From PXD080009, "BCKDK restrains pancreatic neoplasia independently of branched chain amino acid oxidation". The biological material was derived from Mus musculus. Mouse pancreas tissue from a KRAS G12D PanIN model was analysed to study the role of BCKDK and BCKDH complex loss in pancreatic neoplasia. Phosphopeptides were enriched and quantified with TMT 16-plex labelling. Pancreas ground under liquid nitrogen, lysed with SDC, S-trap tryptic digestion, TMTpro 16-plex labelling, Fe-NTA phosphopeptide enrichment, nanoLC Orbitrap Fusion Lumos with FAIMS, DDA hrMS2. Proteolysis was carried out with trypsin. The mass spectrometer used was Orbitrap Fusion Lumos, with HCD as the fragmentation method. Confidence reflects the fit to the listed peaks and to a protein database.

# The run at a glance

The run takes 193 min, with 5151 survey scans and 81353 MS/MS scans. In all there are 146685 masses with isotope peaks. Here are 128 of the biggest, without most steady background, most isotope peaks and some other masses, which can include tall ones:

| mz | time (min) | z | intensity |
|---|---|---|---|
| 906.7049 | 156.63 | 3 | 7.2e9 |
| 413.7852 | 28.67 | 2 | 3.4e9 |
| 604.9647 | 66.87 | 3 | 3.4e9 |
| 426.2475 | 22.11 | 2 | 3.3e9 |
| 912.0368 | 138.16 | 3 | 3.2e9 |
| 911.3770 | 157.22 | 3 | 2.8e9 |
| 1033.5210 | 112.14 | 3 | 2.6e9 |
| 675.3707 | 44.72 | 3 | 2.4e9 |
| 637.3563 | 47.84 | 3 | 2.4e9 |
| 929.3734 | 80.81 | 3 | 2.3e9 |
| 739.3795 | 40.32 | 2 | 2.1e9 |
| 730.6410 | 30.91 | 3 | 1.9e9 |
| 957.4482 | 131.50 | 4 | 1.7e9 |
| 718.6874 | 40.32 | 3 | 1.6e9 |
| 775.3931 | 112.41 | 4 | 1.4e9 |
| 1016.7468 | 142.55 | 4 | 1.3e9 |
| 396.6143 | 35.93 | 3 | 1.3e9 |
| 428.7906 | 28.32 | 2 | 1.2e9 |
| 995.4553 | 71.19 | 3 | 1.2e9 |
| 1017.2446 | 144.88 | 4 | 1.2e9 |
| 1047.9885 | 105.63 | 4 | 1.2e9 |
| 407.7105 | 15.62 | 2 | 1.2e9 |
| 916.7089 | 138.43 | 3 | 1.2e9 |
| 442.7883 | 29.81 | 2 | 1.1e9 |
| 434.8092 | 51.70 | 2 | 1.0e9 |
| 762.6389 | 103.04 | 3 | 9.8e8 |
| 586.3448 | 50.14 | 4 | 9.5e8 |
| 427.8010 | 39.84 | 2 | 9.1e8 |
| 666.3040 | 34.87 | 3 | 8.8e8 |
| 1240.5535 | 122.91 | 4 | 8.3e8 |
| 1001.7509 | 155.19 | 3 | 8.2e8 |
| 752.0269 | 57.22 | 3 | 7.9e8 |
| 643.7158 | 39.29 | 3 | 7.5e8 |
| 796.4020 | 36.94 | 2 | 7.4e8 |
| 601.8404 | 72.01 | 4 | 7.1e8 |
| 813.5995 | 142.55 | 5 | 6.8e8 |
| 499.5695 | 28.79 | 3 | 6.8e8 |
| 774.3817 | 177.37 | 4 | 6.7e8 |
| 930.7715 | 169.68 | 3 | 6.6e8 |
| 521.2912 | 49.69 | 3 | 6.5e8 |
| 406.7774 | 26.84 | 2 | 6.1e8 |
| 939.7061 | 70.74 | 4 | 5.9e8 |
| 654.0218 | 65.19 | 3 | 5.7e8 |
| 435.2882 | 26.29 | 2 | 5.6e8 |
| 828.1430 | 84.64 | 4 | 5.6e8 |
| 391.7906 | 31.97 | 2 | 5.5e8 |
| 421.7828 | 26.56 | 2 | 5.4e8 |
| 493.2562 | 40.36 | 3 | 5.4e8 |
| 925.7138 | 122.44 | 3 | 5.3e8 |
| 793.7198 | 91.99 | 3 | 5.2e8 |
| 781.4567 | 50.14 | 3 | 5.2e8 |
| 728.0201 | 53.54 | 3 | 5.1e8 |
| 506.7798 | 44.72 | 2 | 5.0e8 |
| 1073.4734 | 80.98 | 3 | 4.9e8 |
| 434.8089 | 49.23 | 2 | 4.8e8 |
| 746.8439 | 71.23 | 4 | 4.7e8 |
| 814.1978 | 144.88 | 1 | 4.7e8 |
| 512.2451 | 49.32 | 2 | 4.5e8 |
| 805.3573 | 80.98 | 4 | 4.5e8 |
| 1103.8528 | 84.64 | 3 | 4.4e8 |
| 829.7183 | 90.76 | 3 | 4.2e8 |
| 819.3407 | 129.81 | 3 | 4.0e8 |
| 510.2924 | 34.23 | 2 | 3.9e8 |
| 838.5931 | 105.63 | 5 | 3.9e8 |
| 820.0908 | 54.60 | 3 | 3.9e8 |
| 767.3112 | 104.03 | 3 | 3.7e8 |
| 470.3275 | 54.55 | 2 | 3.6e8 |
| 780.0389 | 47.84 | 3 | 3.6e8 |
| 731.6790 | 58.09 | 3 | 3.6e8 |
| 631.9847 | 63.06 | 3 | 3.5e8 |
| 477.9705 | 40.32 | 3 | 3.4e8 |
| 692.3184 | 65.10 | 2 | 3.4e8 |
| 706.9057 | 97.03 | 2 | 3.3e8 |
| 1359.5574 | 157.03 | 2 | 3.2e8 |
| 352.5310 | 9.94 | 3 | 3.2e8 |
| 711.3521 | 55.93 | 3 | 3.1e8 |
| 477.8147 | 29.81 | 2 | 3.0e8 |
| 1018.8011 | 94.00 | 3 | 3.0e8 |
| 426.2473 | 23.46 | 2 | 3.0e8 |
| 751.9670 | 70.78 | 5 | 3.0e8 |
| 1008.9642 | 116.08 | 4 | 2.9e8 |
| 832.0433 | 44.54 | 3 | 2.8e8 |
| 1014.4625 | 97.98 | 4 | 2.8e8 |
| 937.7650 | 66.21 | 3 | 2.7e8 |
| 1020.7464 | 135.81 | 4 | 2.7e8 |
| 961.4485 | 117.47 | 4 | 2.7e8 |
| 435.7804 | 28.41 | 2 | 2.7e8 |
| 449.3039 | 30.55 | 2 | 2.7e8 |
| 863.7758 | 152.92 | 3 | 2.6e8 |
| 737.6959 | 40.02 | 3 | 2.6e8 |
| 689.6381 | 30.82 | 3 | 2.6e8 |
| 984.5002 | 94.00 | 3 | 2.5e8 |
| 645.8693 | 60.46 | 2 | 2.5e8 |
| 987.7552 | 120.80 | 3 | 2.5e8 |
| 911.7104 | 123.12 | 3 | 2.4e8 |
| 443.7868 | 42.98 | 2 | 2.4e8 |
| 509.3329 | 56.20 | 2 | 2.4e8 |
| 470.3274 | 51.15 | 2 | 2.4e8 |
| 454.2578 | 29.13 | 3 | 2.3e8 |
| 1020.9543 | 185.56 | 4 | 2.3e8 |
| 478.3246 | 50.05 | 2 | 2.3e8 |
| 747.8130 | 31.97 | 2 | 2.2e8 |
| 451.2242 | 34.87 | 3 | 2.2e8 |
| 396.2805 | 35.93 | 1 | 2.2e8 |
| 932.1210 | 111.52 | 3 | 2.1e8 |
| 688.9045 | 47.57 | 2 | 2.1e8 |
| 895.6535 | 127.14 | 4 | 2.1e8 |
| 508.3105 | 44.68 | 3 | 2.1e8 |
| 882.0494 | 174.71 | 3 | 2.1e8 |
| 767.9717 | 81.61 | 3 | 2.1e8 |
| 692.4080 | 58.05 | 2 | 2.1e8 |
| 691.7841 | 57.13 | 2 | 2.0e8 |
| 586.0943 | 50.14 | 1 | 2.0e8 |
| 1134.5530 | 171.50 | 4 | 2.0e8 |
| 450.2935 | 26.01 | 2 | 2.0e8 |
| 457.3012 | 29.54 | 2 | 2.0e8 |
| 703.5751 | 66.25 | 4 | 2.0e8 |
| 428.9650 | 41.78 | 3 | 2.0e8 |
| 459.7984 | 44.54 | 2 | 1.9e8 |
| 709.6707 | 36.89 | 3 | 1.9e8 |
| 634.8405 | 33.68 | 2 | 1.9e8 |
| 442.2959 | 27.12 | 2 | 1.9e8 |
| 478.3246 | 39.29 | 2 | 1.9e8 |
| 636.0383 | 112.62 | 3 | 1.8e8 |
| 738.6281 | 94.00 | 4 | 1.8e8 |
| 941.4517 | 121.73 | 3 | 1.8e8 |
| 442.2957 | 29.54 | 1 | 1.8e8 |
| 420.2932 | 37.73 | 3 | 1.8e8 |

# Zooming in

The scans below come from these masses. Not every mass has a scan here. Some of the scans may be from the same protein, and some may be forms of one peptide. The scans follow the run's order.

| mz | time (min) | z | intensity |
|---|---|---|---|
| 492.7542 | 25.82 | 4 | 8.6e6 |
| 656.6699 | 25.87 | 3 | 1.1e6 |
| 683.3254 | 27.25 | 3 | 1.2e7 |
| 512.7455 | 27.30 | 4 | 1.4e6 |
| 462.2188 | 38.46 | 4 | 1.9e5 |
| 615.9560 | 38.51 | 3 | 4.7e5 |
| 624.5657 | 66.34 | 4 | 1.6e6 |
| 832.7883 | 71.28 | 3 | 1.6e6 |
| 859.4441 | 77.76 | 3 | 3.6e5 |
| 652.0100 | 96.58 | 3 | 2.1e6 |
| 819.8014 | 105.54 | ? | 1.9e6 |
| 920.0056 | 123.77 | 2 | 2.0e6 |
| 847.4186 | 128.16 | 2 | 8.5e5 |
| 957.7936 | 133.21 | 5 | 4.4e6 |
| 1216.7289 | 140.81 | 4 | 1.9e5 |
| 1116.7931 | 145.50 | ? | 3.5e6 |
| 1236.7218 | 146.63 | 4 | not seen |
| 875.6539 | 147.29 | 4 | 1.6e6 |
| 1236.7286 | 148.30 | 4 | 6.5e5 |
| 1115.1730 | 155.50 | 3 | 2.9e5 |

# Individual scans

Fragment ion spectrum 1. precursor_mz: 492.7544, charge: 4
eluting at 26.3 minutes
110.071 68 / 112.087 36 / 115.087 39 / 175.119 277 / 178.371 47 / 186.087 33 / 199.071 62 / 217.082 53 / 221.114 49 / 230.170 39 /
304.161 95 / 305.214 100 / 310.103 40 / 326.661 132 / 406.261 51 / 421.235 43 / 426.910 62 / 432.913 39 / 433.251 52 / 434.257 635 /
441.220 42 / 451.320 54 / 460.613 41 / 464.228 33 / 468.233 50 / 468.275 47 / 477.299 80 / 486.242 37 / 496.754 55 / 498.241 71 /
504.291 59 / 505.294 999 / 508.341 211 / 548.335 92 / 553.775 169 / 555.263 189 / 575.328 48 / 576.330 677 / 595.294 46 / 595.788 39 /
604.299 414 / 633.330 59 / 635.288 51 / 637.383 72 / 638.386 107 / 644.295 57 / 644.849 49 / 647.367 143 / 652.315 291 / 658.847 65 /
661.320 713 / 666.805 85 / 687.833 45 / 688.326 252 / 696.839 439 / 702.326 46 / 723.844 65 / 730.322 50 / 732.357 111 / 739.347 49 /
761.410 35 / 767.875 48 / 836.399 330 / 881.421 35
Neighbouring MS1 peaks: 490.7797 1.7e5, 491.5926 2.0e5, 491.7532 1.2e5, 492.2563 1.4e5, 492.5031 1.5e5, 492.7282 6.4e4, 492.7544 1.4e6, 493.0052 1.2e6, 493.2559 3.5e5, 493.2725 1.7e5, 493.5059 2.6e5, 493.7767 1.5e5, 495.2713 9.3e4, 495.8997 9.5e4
Match: [+304.2071]-EAAANTNRPSPGGHER (secure, 99%)
Fragment assignments:
imm H	110.071
imm R-NH3	112.087
y1	175.119
int. AN	186.087
y3^2	221.114
y2	304.161
cleaved tag	305.214
y6^2	326.661
a1	406.261
b1	434.257
y3	441.220
a2	477.299
int. NTNR	486.242
y9^2	496.754
y4	498.241
b2	505.294
a3	548.335
y10^2	553.775
y5	555.263
b3	576.330
y11-H2O^2	595.294
y11-NH3^2	595.788
y11^2	604.299
y6-NH3	635.288
b4	647.367
y6	652.315
b10^2	658.847
y12^2	661.320
y13-H2O^2	687.833
y13-NH3^2	688.326
y13^2	696.839
y14-NH3^2	723.844
y14^2	732.357
y7	739.347
b5	761.410
y15^2	767.875
y8	836.399

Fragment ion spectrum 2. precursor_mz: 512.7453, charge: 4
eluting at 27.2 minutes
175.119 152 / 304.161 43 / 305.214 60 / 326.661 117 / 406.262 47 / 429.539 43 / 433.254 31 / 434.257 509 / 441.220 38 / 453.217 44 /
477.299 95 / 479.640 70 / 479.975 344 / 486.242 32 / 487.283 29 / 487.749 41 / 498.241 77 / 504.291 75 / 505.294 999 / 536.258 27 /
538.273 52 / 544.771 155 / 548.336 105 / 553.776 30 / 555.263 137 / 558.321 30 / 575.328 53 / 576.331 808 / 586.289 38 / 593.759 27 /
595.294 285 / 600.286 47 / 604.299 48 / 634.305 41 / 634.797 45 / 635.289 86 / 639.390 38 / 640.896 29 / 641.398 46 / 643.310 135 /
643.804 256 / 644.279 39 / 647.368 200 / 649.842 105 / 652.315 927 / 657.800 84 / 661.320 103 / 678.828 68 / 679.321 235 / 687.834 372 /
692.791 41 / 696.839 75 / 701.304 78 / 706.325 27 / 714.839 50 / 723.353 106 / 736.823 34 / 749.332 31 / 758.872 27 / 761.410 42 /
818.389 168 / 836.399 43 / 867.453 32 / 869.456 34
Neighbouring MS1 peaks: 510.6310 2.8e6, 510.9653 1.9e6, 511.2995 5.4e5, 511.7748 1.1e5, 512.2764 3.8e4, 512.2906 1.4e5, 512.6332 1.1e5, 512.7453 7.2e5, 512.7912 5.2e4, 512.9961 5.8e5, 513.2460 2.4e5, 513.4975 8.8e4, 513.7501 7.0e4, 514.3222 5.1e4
Against scan 1, this peptide measures about 79.96 Da heavier. Shared peaks include that scan's b5, y1, y2, y3, y4, y5, y6 and y6^2. Shifted by that mass, divided by the ion's charge: that scan's y10^2 to 593.759, y11^2 to 644.279, y12^2 to 701.304, y13^2 to 736.823.
Match: [+304.2071]-EAAANTNRPS[+79.9663]PGGHER (secure, 98%)
Fragment assignments:
y1	175.119
y2	304.161
cleaved tag	305.214
y6^2	326.661
a1	406.262
b1	434.257
y3	441.220
a2	477.299
int. NTNR	486.242
b2-H2O	487.283
y9-H3PO4^2	487.749
y4	498.241
b2	505.294
y10-H3PO4^2	544.771
a3	548.336
y5	555.263
b3-H2O	558.321
b3	576.331
y10^2	593.759
y11-H3PO4^2	595.294
y6-H2O	634.305
y6-NH3	635.289
y11^2	644.279
b4	647.368
b10-H3PO4^2	649.842
y6	652.315
y13-H3PO4^2	687.834
y12-NH3^2	692.791
y12^2	701.304
y14-H3PO4^2	723.353
y13^2	736.823
y15-H3PO4^2	758.872
b5	761.410
y8-H3PO4	818.389

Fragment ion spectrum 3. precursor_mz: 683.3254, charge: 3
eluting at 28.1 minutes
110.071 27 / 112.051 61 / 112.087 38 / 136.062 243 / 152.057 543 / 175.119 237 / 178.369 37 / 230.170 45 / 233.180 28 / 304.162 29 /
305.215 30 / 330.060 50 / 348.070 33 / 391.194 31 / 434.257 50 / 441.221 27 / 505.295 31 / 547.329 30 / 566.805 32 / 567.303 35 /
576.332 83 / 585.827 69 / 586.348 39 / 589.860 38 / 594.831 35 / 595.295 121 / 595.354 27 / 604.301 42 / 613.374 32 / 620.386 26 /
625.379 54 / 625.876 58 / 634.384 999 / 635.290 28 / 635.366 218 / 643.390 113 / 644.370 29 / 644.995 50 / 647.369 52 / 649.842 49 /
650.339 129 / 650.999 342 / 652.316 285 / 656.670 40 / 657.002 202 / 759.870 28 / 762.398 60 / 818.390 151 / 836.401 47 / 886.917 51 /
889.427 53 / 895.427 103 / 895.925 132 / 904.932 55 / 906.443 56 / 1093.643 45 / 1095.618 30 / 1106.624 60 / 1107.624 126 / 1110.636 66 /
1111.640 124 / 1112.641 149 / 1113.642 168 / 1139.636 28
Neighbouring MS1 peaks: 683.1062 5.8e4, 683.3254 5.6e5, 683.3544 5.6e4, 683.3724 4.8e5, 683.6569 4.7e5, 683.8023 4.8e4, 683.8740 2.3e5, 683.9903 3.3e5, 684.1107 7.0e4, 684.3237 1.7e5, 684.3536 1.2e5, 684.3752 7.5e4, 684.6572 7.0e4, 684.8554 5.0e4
The same neutral mass as scan 2, at another charge. The peaks in common include scan 2's b1, b2, b3, b4, y1, y2, y3 and y6.
Match: [+304.2071]-EAAANTNRPS[+79.9663]PGGHER (probable, 95%)
Fragment assignments:
imm H	110.071
imm R-NH3	112.087
y1	175.119
y2	304.162
cleaved tag	305.215
b1	434.257
y3	441.221
b2	505.295
b8^2	566.805
b8^2 M+1	567.303
b3	576.332
y11-H3PO4^2	595.295
y6-NH3	635.290
b4	647.369
b10-H3PO4^2	649.842
y6	652.316
y8-H3PO4	818.390

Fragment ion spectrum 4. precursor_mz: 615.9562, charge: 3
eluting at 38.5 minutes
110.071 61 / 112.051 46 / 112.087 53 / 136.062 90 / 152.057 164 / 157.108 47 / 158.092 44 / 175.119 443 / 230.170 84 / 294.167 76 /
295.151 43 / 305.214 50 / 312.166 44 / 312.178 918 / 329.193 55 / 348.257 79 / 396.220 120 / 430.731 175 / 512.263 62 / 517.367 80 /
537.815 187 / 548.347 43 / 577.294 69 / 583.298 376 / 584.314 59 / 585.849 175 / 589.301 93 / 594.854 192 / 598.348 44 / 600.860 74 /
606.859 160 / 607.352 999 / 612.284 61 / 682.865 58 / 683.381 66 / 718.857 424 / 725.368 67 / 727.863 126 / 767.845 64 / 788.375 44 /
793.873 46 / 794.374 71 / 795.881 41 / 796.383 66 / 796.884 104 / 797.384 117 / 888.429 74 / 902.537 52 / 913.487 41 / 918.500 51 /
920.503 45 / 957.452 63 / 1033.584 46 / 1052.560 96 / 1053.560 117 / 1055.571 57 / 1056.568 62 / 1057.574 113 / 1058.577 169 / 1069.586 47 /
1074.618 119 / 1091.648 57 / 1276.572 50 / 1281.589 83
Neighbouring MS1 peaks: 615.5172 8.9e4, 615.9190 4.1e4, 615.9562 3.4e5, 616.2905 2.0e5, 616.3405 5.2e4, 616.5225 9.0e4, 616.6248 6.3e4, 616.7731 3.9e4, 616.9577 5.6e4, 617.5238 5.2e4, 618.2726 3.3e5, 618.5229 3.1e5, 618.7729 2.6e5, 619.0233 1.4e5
Match: [+304.2071]-NTRDS[+79.9663]YLGQDHR (secure, 98%)
Fragment assignments:
imm H	110.071
imm R-NH3	112.087
y1-H2O	157.108
y1-NH3	158.092
y1	175.119
y2-H2O	294.167
y2-NH3	295.151
cleaved tag	305.214
y2	312.178
b4^2	396.220
b5-H3PO4^2	430.731
b6-H3PO4^2	512.263
parent-H3PO4^3	583.298
y5	612.284
b10-H3PO4^2	718.857
y6	725.368
b10^2	767.845
y7	888.429
y8-H3PO4	957.452

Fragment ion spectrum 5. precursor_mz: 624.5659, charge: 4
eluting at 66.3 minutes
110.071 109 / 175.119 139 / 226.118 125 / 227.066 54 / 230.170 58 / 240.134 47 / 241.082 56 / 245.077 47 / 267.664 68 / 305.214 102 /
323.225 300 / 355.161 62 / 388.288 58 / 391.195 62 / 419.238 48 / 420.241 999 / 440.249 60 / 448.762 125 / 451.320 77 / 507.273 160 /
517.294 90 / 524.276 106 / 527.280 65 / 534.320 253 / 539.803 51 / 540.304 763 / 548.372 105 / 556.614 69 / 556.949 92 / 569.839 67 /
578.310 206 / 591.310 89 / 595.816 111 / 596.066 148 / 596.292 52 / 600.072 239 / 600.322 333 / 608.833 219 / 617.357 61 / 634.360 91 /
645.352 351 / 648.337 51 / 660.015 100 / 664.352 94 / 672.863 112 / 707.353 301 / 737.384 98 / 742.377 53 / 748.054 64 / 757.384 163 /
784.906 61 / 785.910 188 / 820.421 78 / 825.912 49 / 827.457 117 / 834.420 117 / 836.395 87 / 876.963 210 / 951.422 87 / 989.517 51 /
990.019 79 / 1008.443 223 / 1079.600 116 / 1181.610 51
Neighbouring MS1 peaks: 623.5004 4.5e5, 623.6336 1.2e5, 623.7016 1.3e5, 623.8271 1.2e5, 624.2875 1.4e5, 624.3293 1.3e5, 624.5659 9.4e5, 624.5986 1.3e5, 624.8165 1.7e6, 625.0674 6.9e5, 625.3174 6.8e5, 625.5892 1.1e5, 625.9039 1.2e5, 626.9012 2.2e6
Match: not identified

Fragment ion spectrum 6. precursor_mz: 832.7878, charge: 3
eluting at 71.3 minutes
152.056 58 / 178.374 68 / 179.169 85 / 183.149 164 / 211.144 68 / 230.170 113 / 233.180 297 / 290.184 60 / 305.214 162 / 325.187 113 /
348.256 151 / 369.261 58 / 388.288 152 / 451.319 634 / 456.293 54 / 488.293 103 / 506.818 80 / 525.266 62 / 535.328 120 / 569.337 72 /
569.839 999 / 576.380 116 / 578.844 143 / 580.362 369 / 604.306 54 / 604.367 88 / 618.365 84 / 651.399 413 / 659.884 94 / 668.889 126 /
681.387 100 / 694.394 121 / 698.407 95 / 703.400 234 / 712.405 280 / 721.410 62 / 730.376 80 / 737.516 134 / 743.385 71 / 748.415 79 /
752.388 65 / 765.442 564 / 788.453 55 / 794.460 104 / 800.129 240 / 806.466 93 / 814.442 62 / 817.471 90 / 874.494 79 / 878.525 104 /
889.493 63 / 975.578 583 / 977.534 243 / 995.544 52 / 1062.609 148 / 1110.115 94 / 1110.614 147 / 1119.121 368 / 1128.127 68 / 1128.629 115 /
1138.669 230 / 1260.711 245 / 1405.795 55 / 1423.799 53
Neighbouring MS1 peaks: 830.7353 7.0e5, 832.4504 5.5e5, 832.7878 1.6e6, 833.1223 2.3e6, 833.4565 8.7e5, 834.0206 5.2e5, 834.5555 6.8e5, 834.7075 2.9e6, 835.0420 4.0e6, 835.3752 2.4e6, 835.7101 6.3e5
Match: [+304.2071]-K[+304.2071]SSTGS[+79.9663]PTSPINAEK[+304.2071] (secure, 99%)
Fragment assignments:
int. PI-CO	183.149
int. PI	211.144
cleaved tag	305.214
int. PIN	325.187
b1^2	369.261
y1	451.319
b3^2	456.293
y6^2	488.293
b4^2	506.818
int. PINAE	525.266
b5^2	535.328
b6-H3PO4^2	569.839
y2	580.362
b7-H3PO4^2	618.365
y3	651.399
b8-H3PO4^2	668.889
b9-H3PO4^2	712.405
b1	737.516
y4-NH3	748.415
b9-H2O^2	752.388
y4	765.442
parent-H3PO4^3	800.129
b11-H3PO4^2	817.471
b12-H3PO4^2	874.494
y5	878.525
y6	975.578
y7	1062.609
b6-H3PO4	1138.669
y9	1260.711
b9-H3PO4	1423.799

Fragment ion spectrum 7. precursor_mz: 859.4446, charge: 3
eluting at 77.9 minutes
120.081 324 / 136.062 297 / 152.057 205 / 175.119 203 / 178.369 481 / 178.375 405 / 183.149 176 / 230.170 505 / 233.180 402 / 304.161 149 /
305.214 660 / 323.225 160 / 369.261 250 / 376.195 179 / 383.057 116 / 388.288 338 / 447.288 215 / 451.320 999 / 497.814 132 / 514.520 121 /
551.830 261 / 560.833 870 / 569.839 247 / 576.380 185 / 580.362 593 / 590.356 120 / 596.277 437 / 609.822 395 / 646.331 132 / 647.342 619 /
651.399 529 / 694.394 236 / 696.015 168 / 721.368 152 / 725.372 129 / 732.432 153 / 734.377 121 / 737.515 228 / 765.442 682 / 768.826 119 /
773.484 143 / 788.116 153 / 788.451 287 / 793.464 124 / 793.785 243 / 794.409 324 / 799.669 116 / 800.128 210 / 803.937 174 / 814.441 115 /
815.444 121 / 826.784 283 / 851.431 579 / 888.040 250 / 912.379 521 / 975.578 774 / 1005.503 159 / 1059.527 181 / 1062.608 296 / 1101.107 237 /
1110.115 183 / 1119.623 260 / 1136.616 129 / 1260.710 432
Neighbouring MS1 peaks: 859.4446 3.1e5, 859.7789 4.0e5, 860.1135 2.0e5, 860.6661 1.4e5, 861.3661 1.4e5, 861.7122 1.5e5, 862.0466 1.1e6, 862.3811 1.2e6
Compared with scan 6, this peptide measures about 79.97 Da heavier. The peaks in common include that scan's b1^2, y1, y2, y3, y4, y6, y7 and y9.
Match: [+304.2071]-K[+304.2071]SS[+79.9663]TGS[+79.9663]PTSPINAEK[+304.2071] (favoured, 80%) / [+304.2071]-K[+304.2071]S[+79.9663]STGS[+79.9663]PTSPINAEK[+304.2071] (outside chance, 15%)
Localization is not certain.
Fragment assignments (best match):
cleaved tag	305.214
b1^2	369.261
b3-H3PO4^2	447.288
y1	451.320
b4-H3PO4^2	497.814
y2	580.362
b6-H3PO4^2	609.822
y3	651.399
b1	737.515
y4	765.442
parent-H3PO4^3	826.784
y6	975.578
y7	1062.608
y9	1260.710

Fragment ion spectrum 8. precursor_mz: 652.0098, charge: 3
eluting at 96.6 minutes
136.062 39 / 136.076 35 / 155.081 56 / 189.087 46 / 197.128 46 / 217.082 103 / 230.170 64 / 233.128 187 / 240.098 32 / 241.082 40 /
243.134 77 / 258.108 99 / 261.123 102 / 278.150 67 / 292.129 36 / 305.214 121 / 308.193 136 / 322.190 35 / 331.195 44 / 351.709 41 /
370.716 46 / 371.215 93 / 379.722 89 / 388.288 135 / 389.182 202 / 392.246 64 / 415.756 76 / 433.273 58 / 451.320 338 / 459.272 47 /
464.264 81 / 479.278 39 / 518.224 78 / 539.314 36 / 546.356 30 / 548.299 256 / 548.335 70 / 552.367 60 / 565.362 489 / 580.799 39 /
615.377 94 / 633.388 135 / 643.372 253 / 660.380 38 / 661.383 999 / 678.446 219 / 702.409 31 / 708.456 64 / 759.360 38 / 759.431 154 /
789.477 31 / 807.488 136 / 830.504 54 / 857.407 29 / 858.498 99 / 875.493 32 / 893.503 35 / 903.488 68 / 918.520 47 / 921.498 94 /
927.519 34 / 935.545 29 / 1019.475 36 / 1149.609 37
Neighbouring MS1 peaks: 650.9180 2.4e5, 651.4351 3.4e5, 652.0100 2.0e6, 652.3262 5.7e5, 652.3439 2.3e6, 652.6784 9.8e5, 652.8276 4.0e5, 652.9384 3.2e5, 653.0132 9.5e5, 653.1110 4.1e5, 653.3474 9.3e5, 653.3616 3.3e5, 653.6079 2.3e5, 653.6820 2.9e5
Match: [+304.2071]-SSS[+79.9663]LPYQELNK[+304.2071] (probable, 95%)
Fragment assignments:
imm Y	136.076
int. PY-CO	233.128
int. QE-H2O	240.098
int. EL	243.134
int. QE	258.108
int. PY	261.123
int. YQ	292.129
cleaved tag	305.214
int. PYQ	389.182
b1	392.246
y1	451.320
y5-H2O^2	459.272
b2	479.278
int. PYQE	518.224
b3-H3PO4	548.299
y2-NH3	548.335
y2	565.362
b4-H3PO4	661.383
y3	678.446
b4	759.360
y4-H2O	789.477
y4	807.488
y5-NH3	918.520
b6-H3PO4	921.498
y5	935.545
b6	1019.475

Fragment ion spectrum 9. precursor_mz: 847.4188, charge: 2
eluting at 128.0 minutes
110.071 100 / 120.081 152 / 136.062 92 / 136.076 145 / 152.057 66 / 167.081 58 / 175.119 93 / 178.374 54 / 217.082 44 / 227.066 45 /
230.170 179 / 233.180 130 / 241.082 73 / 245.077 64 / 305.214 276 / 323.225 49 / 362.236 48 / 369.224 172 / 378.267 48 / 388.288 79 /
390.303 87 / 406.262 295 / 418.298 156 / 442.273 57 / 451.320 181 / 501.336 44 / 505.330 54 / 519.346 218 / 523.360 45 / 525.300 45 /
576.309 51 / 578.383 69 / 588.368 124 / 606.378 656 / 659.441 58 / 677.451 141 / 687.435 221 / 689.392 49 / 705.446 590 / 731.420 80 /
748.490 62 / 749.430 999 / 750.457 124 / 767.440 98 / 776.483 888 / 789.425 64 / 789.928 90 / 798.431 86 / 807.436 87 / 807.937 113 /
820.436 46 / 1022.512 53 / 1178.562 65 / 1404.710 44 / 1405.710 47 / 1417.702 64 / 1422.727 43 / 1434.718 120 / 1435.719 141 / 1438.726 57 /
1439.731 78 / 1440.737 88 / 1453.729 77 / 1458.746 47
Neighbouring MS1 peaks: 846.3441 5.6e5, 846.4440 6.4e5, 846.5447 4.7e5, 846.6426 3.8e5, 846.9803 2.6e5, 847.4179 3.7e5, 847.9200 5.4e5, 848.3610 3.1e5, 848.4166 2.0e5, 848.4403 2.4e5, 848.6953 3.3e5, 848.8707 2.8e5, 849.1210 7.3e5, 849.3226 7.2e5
Match: [+304.2071]-LSS[+79.9663]MAMISGLSGR (probable, 90%)
Fragment assignments:
y1	175.119
cleaved tag	305.214
a1	390.303
b1	418.298
b2	505.330
y6	576.309
y7	689.392
parent-H3PO4^2	798.431
y8	820.436
y10	1022.512
y12-H3PO4	1178.562

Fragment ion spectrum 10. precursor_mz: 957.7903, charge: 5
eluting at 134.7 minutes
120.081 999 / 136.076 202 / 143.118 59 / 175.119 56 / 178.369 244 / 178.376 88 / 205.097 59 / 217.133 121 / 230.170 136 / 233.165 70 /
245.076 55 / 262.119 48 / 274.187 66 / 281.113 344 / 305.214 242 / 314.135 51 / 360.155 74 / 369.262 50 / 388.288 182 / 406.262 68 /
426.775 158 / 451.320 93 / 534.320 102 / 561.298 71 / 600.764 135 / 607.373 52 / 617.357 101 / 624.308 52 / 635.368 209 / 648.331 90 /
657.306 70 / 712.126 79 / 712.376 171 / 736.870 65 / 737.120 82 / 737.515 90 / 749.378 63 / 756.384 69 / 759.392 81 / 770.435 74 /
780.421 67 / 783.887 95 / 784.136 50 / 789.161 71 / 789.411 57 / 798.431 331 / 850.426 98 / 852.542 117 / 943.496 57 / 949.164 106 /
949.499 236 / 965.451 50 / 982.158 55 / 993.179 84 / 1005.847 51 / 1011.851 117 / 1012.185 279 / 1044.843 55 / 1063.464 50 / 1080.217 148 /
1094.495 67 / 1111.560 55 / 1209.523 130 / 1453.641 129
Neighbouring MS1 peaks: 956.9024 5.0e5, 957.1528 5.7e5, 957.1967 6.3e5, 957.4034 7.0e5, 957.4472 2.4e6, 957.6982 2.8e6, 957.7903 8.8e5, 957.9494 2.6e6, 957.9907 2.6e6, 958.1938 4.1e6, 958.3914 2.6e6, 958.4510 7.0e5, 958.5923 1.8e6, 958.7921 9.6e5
Match: [+304.2071]-TQTYPTDWS[+79.9663]DDESNNPFSSTDAN[+0.9840]GDSNPFDEDTTSGTEVR (uncertain, 50%) / [+304.2071]-TQTYPTDWS[+79.9663]DDESNNPFSSTDANGDSN[+0.9840]PFDEDTTSGTEVR (outside chance, 10%) / [+304.2071]-TQTYPTDWS[+79.9663]DDESN[+0.9840]NPFSSTDANGDSNPFDEDTTSGTEVR (outside chance, 10%) / [+304.2071]-TQTYPTDWS[+79.9663]DDESNN[+0.9840]PFSSTDANGDSNPFDEDTTSGTEVR (outside chance, 10%)
Fragment assignments (best match):
imm F	120.081
imm Y	136.076
y1	175.119
y2	274.187
cleaved tag	305.214
int. PTD	314.135
int. PFD	360.155
b1	406.262
b2	534.320
y5	561.298
a3	607.373
b3-H2O	617.357
b3	635.368
y6	648.331
y7	749.378
a4	770.435
b4-H2O	780.421
b4	798.431
y8	850.426
y9	965.451
y10	1094.495
b7	1111.560
y11	1209.523
y13	1453.641

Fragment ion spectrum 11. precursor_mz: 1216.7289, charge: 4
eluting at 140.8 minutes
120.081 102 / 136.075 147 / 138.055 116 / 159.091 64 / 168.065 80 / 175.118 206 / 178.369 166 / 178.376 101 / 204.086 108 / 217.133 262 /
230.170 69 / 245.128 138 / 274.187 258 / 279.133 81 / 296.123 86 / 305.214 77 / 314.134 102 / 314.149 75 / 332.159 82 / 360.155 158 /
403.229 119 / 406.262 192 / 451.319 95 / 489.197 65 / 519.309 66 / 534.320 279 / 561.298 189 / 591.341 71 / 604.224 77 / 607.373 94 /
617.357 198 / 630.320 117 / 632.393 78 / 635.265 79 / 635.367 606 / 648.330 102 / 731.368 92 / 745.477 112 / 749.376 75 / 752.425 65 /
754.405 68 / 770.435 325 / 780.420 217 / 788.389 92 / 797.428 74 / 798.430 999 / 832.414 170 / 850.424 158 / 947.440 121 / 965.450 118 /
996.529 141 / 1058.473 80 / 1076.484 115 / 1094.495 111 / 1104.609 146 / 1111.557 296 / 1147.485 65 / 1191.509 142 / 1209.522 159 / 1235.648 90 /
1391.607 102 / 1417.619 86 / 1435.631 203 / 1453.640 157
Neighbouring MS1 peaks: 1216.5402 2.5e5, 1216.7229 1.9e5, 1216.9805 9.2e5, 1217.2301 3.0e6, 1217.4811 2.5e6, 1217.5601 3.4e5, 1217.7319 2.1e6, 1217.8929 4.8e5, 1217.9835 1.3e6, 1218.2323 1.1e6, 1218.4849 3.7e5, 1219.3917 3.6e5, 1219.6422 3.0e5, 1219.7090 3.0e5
Match: [+304.2071]-TQTYPTDWS[+79.9663]DDESNNPFSSTDANGDS[+79.9663]NPFDEDTTSGTEVR (outside chance, 10%) / [+304.2071]-TQTYPTDWS[+79.9663]DDES[+79.9663]NNPFSSTDANGDSNPFDEDTTSGTEVR (outside chance, 10%) / [+304.2071]-TQTYPTDWS[+79.9663]DDESNNPFS[+79.9663]STDANGDSNPFDEDTTSGTEVR (outside chance, 10%) / [+304.2071]-TQTYPTDWS[+79.9663]DDESNNPFSS[+79.9663]TDANGDSNPFDEDTTSGTEVR (outside chance, 10%)
Localization is not certain.
Fragment assignments (best match):
imm F	120.081
imm Y	136.075
imm W	159.091
y1	175.118
int. PF-CO	217.133
int. PF	245.128
y2	274.187
int. PTD-H2O	296.123
cleaved tag	305.214
int. PTD	314.134
int. PFS-H2O	314.149
int. PFS	332.159
int. PFD	360.155
y3	403.229
b1	406.262
int. PFDE	489.197
b2	534.320
y5	561.298
int. PFDED	604.224
a3	607.373
b3-H2O	617.357
y6-H2O	630.320
int. PFSSTD	635.265
b3	635.367
y6	648.330
y7-H2O	731.368
y7	749.376
a4	770.435
b4-H2O	780.420
b4	798.430
y8-H2O	832.414
y8	850.424
y9-H2O	947.440
y9	965.450
b6	996.529
y10-H2O	1076.484
y10	1094.495
b7	1111.557
y11-H2O	1191.509
y11	1209.522
y13-H2O	1435.631
y13	1453.640

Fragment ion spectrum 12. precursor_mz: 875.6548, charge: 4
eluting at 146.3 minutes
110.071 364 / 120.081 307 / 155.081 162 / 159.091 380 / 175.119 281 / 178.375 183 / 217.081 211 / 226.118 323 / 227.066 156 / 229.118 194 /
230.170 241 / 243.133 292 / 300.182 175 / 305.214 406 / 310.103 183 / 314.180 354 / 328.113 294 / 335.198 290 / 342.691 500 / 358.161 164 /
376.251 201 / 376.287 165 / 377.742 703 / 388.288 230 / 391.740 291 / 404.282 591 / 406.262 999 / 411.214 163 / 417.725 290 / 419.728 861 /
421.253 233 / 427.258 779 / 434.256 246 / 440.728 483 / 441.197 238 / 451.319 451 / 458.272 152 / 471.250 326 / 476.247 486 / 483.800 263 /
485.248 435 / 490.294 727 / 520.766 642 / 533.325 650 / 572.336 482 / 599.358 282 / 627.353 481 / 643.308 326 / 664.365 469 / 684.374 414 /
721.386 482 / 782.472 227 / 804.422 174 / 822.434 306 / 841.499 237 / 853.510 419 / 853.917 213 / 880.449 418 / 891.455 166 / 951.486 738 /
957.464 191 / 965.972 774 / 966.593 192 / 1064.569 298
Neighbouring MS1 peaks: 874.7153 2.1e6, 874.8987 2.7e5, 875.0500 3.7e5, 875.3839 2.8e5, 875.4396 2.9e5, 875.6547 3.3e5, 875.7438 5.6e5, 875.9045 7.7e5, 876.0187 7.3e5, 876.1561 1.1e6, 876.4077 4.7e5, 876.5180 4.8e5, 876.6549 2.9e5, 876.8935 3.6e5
Match: [+304.2071]-ANHGPGMAMNWPQFEEWSADLNRTLS[+79.9663]R (favoured, 65%) / [+304.2071]-ANHGPGMAMNWPQFEEWSADLNRT[+79.9663]LSR (outside chance, 25%)
Localization is not certain.
Fragment assignments (best match):
imm H	110.071
imm F	120.081
imm W	159.091
y1	175.119
cleaved tag	305.214
b3^2	314.180
b4^2	342.691
b1	376.251
b6-NH3^2	411.214
b6^2	419.728
y7-H3PO4^2	421.253
y4-H3PO4	458.272
b7-H2O^2	476.247
b7^2	485.248
b2	490.294
b8^2	520.766
a3	599.358
b3	627.353
b10^2	643.308
b4	684.374
y7-H3PO4	841.499
b7-H2O	951.486
y16-H3PO4^2	965.972

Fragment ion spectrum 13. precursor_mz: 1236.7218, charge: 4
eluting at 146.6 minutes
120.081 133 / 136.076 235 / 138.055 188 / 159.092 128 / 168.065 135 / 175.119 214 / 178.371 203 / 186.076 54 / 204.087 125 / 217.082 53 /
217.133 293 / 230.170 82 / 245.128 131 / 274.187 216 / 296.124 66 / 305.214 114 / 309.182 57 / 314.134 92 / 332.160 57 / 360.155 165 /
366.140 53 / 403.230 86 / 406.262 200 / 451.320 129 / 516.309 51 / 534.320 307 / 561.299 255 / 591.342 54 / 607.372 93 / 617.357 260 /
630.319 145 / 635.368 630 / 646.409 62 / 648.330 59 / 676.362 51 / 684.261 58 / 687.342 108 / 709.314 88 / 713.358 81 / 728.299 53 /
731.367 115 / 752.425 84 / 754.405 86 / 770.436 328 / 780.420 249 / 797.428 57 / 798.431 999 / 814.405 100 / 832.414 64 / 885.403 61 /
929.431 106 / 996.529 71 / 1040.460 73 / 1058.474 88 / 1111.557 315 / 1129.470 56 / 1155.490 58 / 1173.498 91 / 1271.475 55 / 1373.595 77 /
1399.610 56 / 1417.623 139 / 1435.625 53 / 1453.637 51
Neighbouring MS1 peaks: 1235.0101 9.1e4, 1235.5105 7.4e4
Match: [+304.2071]-TQTYPTDWS[+79.9663]DDES[+79.9663]NNPFSSTDANGDSNPFDEDTTS[+79.9663]GTEVR (outside chance, 30%) / [+304.2071]-TQTYPTDWS[+79.9663]DDESNNPFS[+79.9663]STDANGDSNPFDEDTTS[+79.9663]GTEVR (outside chance, 30%) / [+304.2071]-TQTYPTDWSDDES[+79.9663]NNPFS[+79.9663]STDANGDSNPFDEDTTS[+79.9663]GTEVR (outside chance, 20%)
Localization is not certain.
Fragment assignments (best match):
imm F	120.081
imm Y	136.076
imm W	159.092
y1	175.119
int. TD	217.082
int. PF-CO	217.133
int. PF	245.128
y2	274.187
int. PTD-H2O	296.124
cleaved tag	305.214
int. PTD	314.134
int. PFS	332.160
int. PFD	360.155
y3	403.230
b1	406.262
b2-H2O	516.309
b2	534.320
y5	561.299
a3	607.372
b3-H2O	617.357
y6-H3PO4	630.319
b3	635.368
y6	728.299
y7-H3PO4	731.367
a4	770.436
b4-H2O	780.420
b4	798.431
y8-H3PO4	832.414
b6	996.529
b7	1111.557
y11-H2O	1271.475
y13-H3PO4	1435.625

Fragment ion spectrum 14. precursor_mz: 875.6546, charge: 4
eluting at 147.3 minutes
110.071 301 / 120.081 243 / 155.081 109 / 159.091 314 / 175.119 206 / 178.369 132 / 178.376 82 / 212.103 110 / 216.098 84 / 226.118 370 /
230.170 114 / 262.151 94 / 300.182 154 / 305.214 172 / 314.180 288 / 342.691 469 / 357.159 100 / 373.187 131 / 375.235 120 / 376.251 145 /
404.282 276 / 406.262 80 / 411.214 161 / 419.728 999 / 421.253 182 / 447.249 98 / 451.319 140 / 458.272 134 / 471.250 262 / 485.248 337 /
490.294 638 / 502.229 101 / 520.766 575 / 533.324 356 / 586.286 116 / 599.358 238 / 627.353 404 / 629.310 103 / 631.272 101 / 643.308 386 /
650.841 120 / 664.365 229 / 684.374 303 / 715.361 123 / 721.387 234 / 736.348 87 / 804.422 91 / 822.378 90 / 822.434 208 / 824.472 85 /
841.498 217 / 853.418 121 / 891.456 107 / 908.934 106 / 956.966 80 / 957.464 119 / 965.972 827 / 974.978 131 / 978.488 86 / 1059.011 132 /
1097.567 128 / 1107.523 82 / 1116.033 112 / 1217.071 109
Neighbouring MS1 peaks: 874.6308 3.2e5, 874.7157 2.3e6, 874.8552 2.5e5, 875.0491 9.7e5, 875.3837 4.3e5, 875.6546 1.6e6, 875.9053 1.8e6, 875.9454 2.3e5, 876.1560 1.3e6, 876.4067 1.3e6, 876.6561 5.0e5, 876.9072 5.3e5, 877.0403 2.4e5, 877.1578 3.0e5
Match: [+304.2071]-ANHGPGMAMNWPQFEEWSADLNRT[+79.9663]LSR (probable, 95%)
Fragment assignments:
imm H	110.071
imm F	120.081
int. GP	155.081
imm W	159.091
y1	175.119
int. GPG	212.103
int. PQ	226.118
y2	262.151
cleaved tag	305.214
b3^2	314.180
b4^2	342.691
int. PGMA	357.159
int. PQF	373.187
y3	375.235
b1	376.251
b6-NH3^2	411.214
b6^2	419.728
y7-H3PO4^2	421.253
y4-H3PO4	458.272
b7^2	485.248
b2	490.294
int. PQFE	502.229
b8^2	520.766
b9^2	586.286
a3	599.358
b3	627.353
int. PQFEE	631.272
b10^2	643.308
y11-H3PO4^2	650.841
b4	684.374
y12-H3PO4^2	715.361
b11^2	736.348
y7-H3PO4	841.498
y14-H3PO4^2	853.418
y16-H3PO4^2	965.972
y17-H3PO4^2	1059.011
y9-H2O	1107.523
y18-H3PO4^2	1116.033
y20-H3PO4^2	1217.071

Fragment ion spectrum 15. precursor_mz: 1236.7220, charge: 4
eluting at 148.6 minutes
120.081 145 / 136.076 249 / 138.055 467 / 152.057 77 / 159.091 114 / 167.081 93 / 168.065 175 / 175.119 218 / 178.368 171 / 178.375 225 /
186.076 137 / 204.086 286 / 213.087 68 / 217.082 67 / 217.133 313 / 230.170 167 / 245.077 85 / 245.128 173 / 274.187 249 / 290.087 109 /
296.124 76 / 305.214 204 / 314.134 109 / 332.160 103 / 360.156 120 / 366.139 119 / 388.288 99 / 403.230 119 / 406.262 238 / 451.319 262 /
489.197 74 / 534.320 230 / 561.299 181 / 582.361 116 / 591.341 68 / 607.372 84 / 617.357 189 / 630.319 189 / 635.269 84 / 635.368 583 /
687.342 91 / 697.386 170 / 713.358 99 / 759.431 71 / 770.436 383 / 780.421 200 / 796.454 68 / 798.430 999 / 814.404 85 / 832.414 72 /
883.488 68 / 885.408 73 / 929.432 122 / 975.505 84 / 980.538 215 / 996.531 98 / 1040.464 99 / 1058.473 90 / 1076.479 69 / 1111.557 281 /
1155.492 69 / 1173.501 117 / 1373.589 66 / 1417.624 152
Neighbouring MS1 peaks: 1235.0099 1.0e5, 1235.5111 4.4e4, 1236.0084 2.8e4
Match: [+304.2071]-TQTYPTDWS[+79.9663]DDESNNPFSSTDANGDS[+79.9663]NPFDEDTTS[+79.9663]GTEVR (outside chance, 20%) / [+304.2071]-TQTYPTDWSDDES[+79.9663]NNPFSSTDANGDS[+79.9663]NPFDEDTTS[+79.9663]GTEVR (outside chance, 15%) / [+304.2071]-TQTYPTDWS[+79.9663]DDES[+79.9663]NNPFSSTDANGDSNPFDEDTTS[+79.9663]GTEVR (outside chance, 10%) / [+304.2071]-TQTYPTDWS[+79.9663]DDESNNPFS[+79.9663]STDANGDSNPFDEDTTS[+79.9663]GTEVR (outside chance, 10%)
Localization is not certain.
Fragment assignments (best match):
imm F	120.081
imm Y	136.076
imm W	159.091
y1	175.119
int. TD	217.082
int. PF-CO	217.133
int. DE	245.077
int. PF	245.128
y2	274.187
int. PTD-H2O	296.124
cleaved tag	305.214
int. PTD	314.134
int. PFS	332.160
int. PFD	360.156
y3	403.230
b1	406.262
int. PFDE	489.197
b2	534.320
y5	561.299
a3	607.372
b3-H2O	617.357
y6-H3PO4	630.319
int. PFSSTD	635.269
b3	635.368
a4	770.436
b4-H2O	780.421
b4	798.430
y8-H3PO4	832.414
b6	996.531
y10-H3PO4	1076.479
b7	1111.557

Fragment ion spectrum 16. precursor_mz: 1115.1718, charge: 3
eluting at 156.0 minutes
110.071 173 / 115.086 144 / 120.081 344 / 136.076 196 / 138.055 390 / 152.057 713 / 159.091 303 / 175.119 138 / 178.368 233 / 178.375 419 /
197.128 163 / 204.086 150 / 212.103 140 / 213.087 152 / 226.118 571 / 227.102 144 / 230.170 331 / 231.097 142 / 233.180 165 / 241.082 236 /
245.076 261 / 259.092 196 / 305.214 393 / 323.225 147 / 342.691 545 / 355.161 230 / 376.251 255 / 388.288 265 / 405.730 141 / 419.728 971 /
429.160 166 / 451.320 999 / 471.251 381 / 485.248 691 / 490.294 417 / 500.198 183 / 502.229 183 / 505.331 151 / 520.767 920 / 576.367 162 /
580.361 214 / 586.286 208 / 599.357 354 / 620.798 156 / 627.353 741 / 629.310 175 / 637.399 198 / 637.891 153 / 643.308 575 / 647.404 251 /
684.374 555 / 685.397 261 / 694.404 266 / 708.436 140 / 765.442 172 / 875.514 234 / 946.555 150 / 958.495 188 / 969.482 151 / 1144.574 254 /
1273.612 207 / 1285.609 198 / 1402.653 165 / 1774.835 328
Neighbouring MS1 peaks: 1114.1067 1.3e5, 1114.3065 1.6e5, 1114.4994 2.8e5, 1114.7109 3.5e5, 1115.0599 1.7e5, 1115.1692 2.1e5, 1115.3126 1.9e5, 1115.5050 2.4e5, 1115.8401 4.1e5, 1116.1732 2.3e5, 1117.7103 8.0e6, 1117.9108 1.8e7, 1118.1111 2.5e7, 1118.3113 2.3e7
Against scan 14, the neutral mass is about 156.10 Da lighter. Shared peaks include that scan's b3, b4, b4^2, b6^2, b7^2, b8^2, b9^2 and b10^2.
Match: [+304.2071]-ANHGPGMAMNWPQFEEWSADLNRT[+79.9663]LS (probable, 85%) / [+304.2071]-ANHGPGMAMNWPQFEEWS[+79.9663]ADLNRTLS (outside chance, 10%)
Localization is not certain.
Fragment assignments (best match):
imm H	110.071
imm F	120.081
imm W	159.091
int. GPG	212.103
int. PQ	226.118
int. EE-CO	231.097
int. EE-H2O	241.082
int. EE	259.092
cleaved tag	305.214
b4^2	342.691
b1	376.251
b6^2	419.728
b7^2	485.248
b2	490.294
int. PQFE	502.229
b8^2	520.767
b9^2	586.286
a3	599.357
b3	627.353
b10^2	643.308
b4	684.374
y6-H3PO4	685.397
y9-H3PO4	958.495
b7	969.482
y10-H3PO4	1144.574
y11-H3PO4	1273.612
b10	1285.609
y12-H3PO4	1402.653
y15-H3PO4	1774.835

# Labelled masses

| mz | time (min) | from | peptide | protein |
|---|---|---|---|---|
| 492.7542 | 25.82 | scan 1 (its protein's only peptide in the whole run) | [+304.2071]-EAAANTNRPSPGGHER | Nupr1 (rests on one peptide) |
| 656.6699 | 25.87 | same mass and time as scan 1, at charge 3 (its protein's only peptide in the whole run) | [+304.2071]-EAAANTNRPSPGGHER | Nupr1 (rests on one peptide) |
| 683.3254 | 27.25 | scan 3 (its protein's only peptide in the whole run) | [+304.2071]-EAAANTNRPS[+79.9663]PGGHER | Nupr1 (rests on one peptide) |
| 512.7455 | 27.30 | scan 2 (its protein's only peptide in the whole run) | [+304.2071]-EAAANTNRPS[+79.9663]PGGHER | Nupr1 (rests on one peptide) |
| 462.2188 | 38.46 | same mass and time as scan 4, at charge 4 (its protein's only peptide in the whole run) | [+304.2071]-NTRDS[+79.9663]YLGQDHR | Trpm4 (rests on one peptide) |
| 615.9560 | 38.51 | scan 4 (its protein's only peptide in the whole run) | [+304.2071]-NTRDS[+79.9663]YLGQDHR | Trpm4 (rests on one peptide) |
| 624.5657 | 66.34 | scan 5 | not assigned | - |
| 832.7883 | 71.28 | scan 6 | [+304.2071]-K[+304.2071]SSTGS[+79.9663]PTSPINAEK[+304.2071] | Mylk |
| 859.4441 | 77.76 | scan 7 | [+304.2071]-K[+304.2071]SS[+79.9663]TGS[+79.9663]PTSPINAEK[+304.2071] (site uncertain) | Mylk |
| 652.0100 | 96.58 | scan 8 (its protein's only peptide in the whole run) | [+304.2071]-SSS[+79.9663]LPYQELNK[+304.2071] | Igsf5 (rests on one peptide) |
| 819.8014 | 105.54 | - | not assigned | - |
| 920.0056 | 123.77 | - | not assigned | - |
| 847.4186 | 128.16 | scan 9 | [+304.2071]-LSS[+79.9663]MAMISGLSGR | Mylk |
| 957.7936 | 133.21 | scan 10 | [+304.2071]-TQTYPTDWS[+79.9663]DDESNNPFSSTDAN[+0.9840]GDSNPFDEDTTSGTEVR (uncertain) | Pacsin2 |
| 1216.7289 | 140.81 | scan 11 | [+304.2071]-TQTYPTDWS[+79.9663]DDESNNPFSSTDANGDS[+79.9663]NPFDEDTTSGTEVR (only a guess) | Pacsin2, if the peptide is right |
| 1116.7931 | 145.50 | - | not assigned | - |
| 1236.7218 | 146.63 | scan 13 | [+304.2071]-TQTYPTDWS[+79.9663]DDES[+79.9663]NNPFSSTDANGDSNPFDEDTTS[+79.9663]GTEVR (site uncertain) | Pacsin2 |
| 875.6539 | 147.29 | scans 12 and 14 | [+304.2071]-ANHGPGMAMNWPQFEEWSADLNRT[+79.9663]LSR | Pacsin2 |
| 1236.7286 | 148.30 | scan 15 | [+304.2071]-TQTYPTDWS[+79.9663]DDESNNPFSSTDANGDS[+79.9663]NPFDEDTTS[+79.9663]GTEVR (only a guess) | Pacsin2, if the peptide is right |
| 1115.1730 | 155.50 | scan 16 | [+304.2071]-ANHGPGMAMNWPQFEEWSADLNRT[+79.9663]LS (site uncertain) | Pacsin2 |

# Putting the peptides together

- Scans 6, 7 and 9: 2 peptides of Myosin light chain kinase, smooth muscle (Mylk, Q6PDN3). These scans cover residues 1780-1807 of its 1941 residues.
- Scans 10, 12, 13, 14 and 16: 3 peptides of Protein kinase C and casein kinase substrate in neurons protein 2 (Pacsin2, Q9WVE8). These scans cover residues 288-314 and 391-430 of its 486 residues. Scans 11 and 15 may belong here too.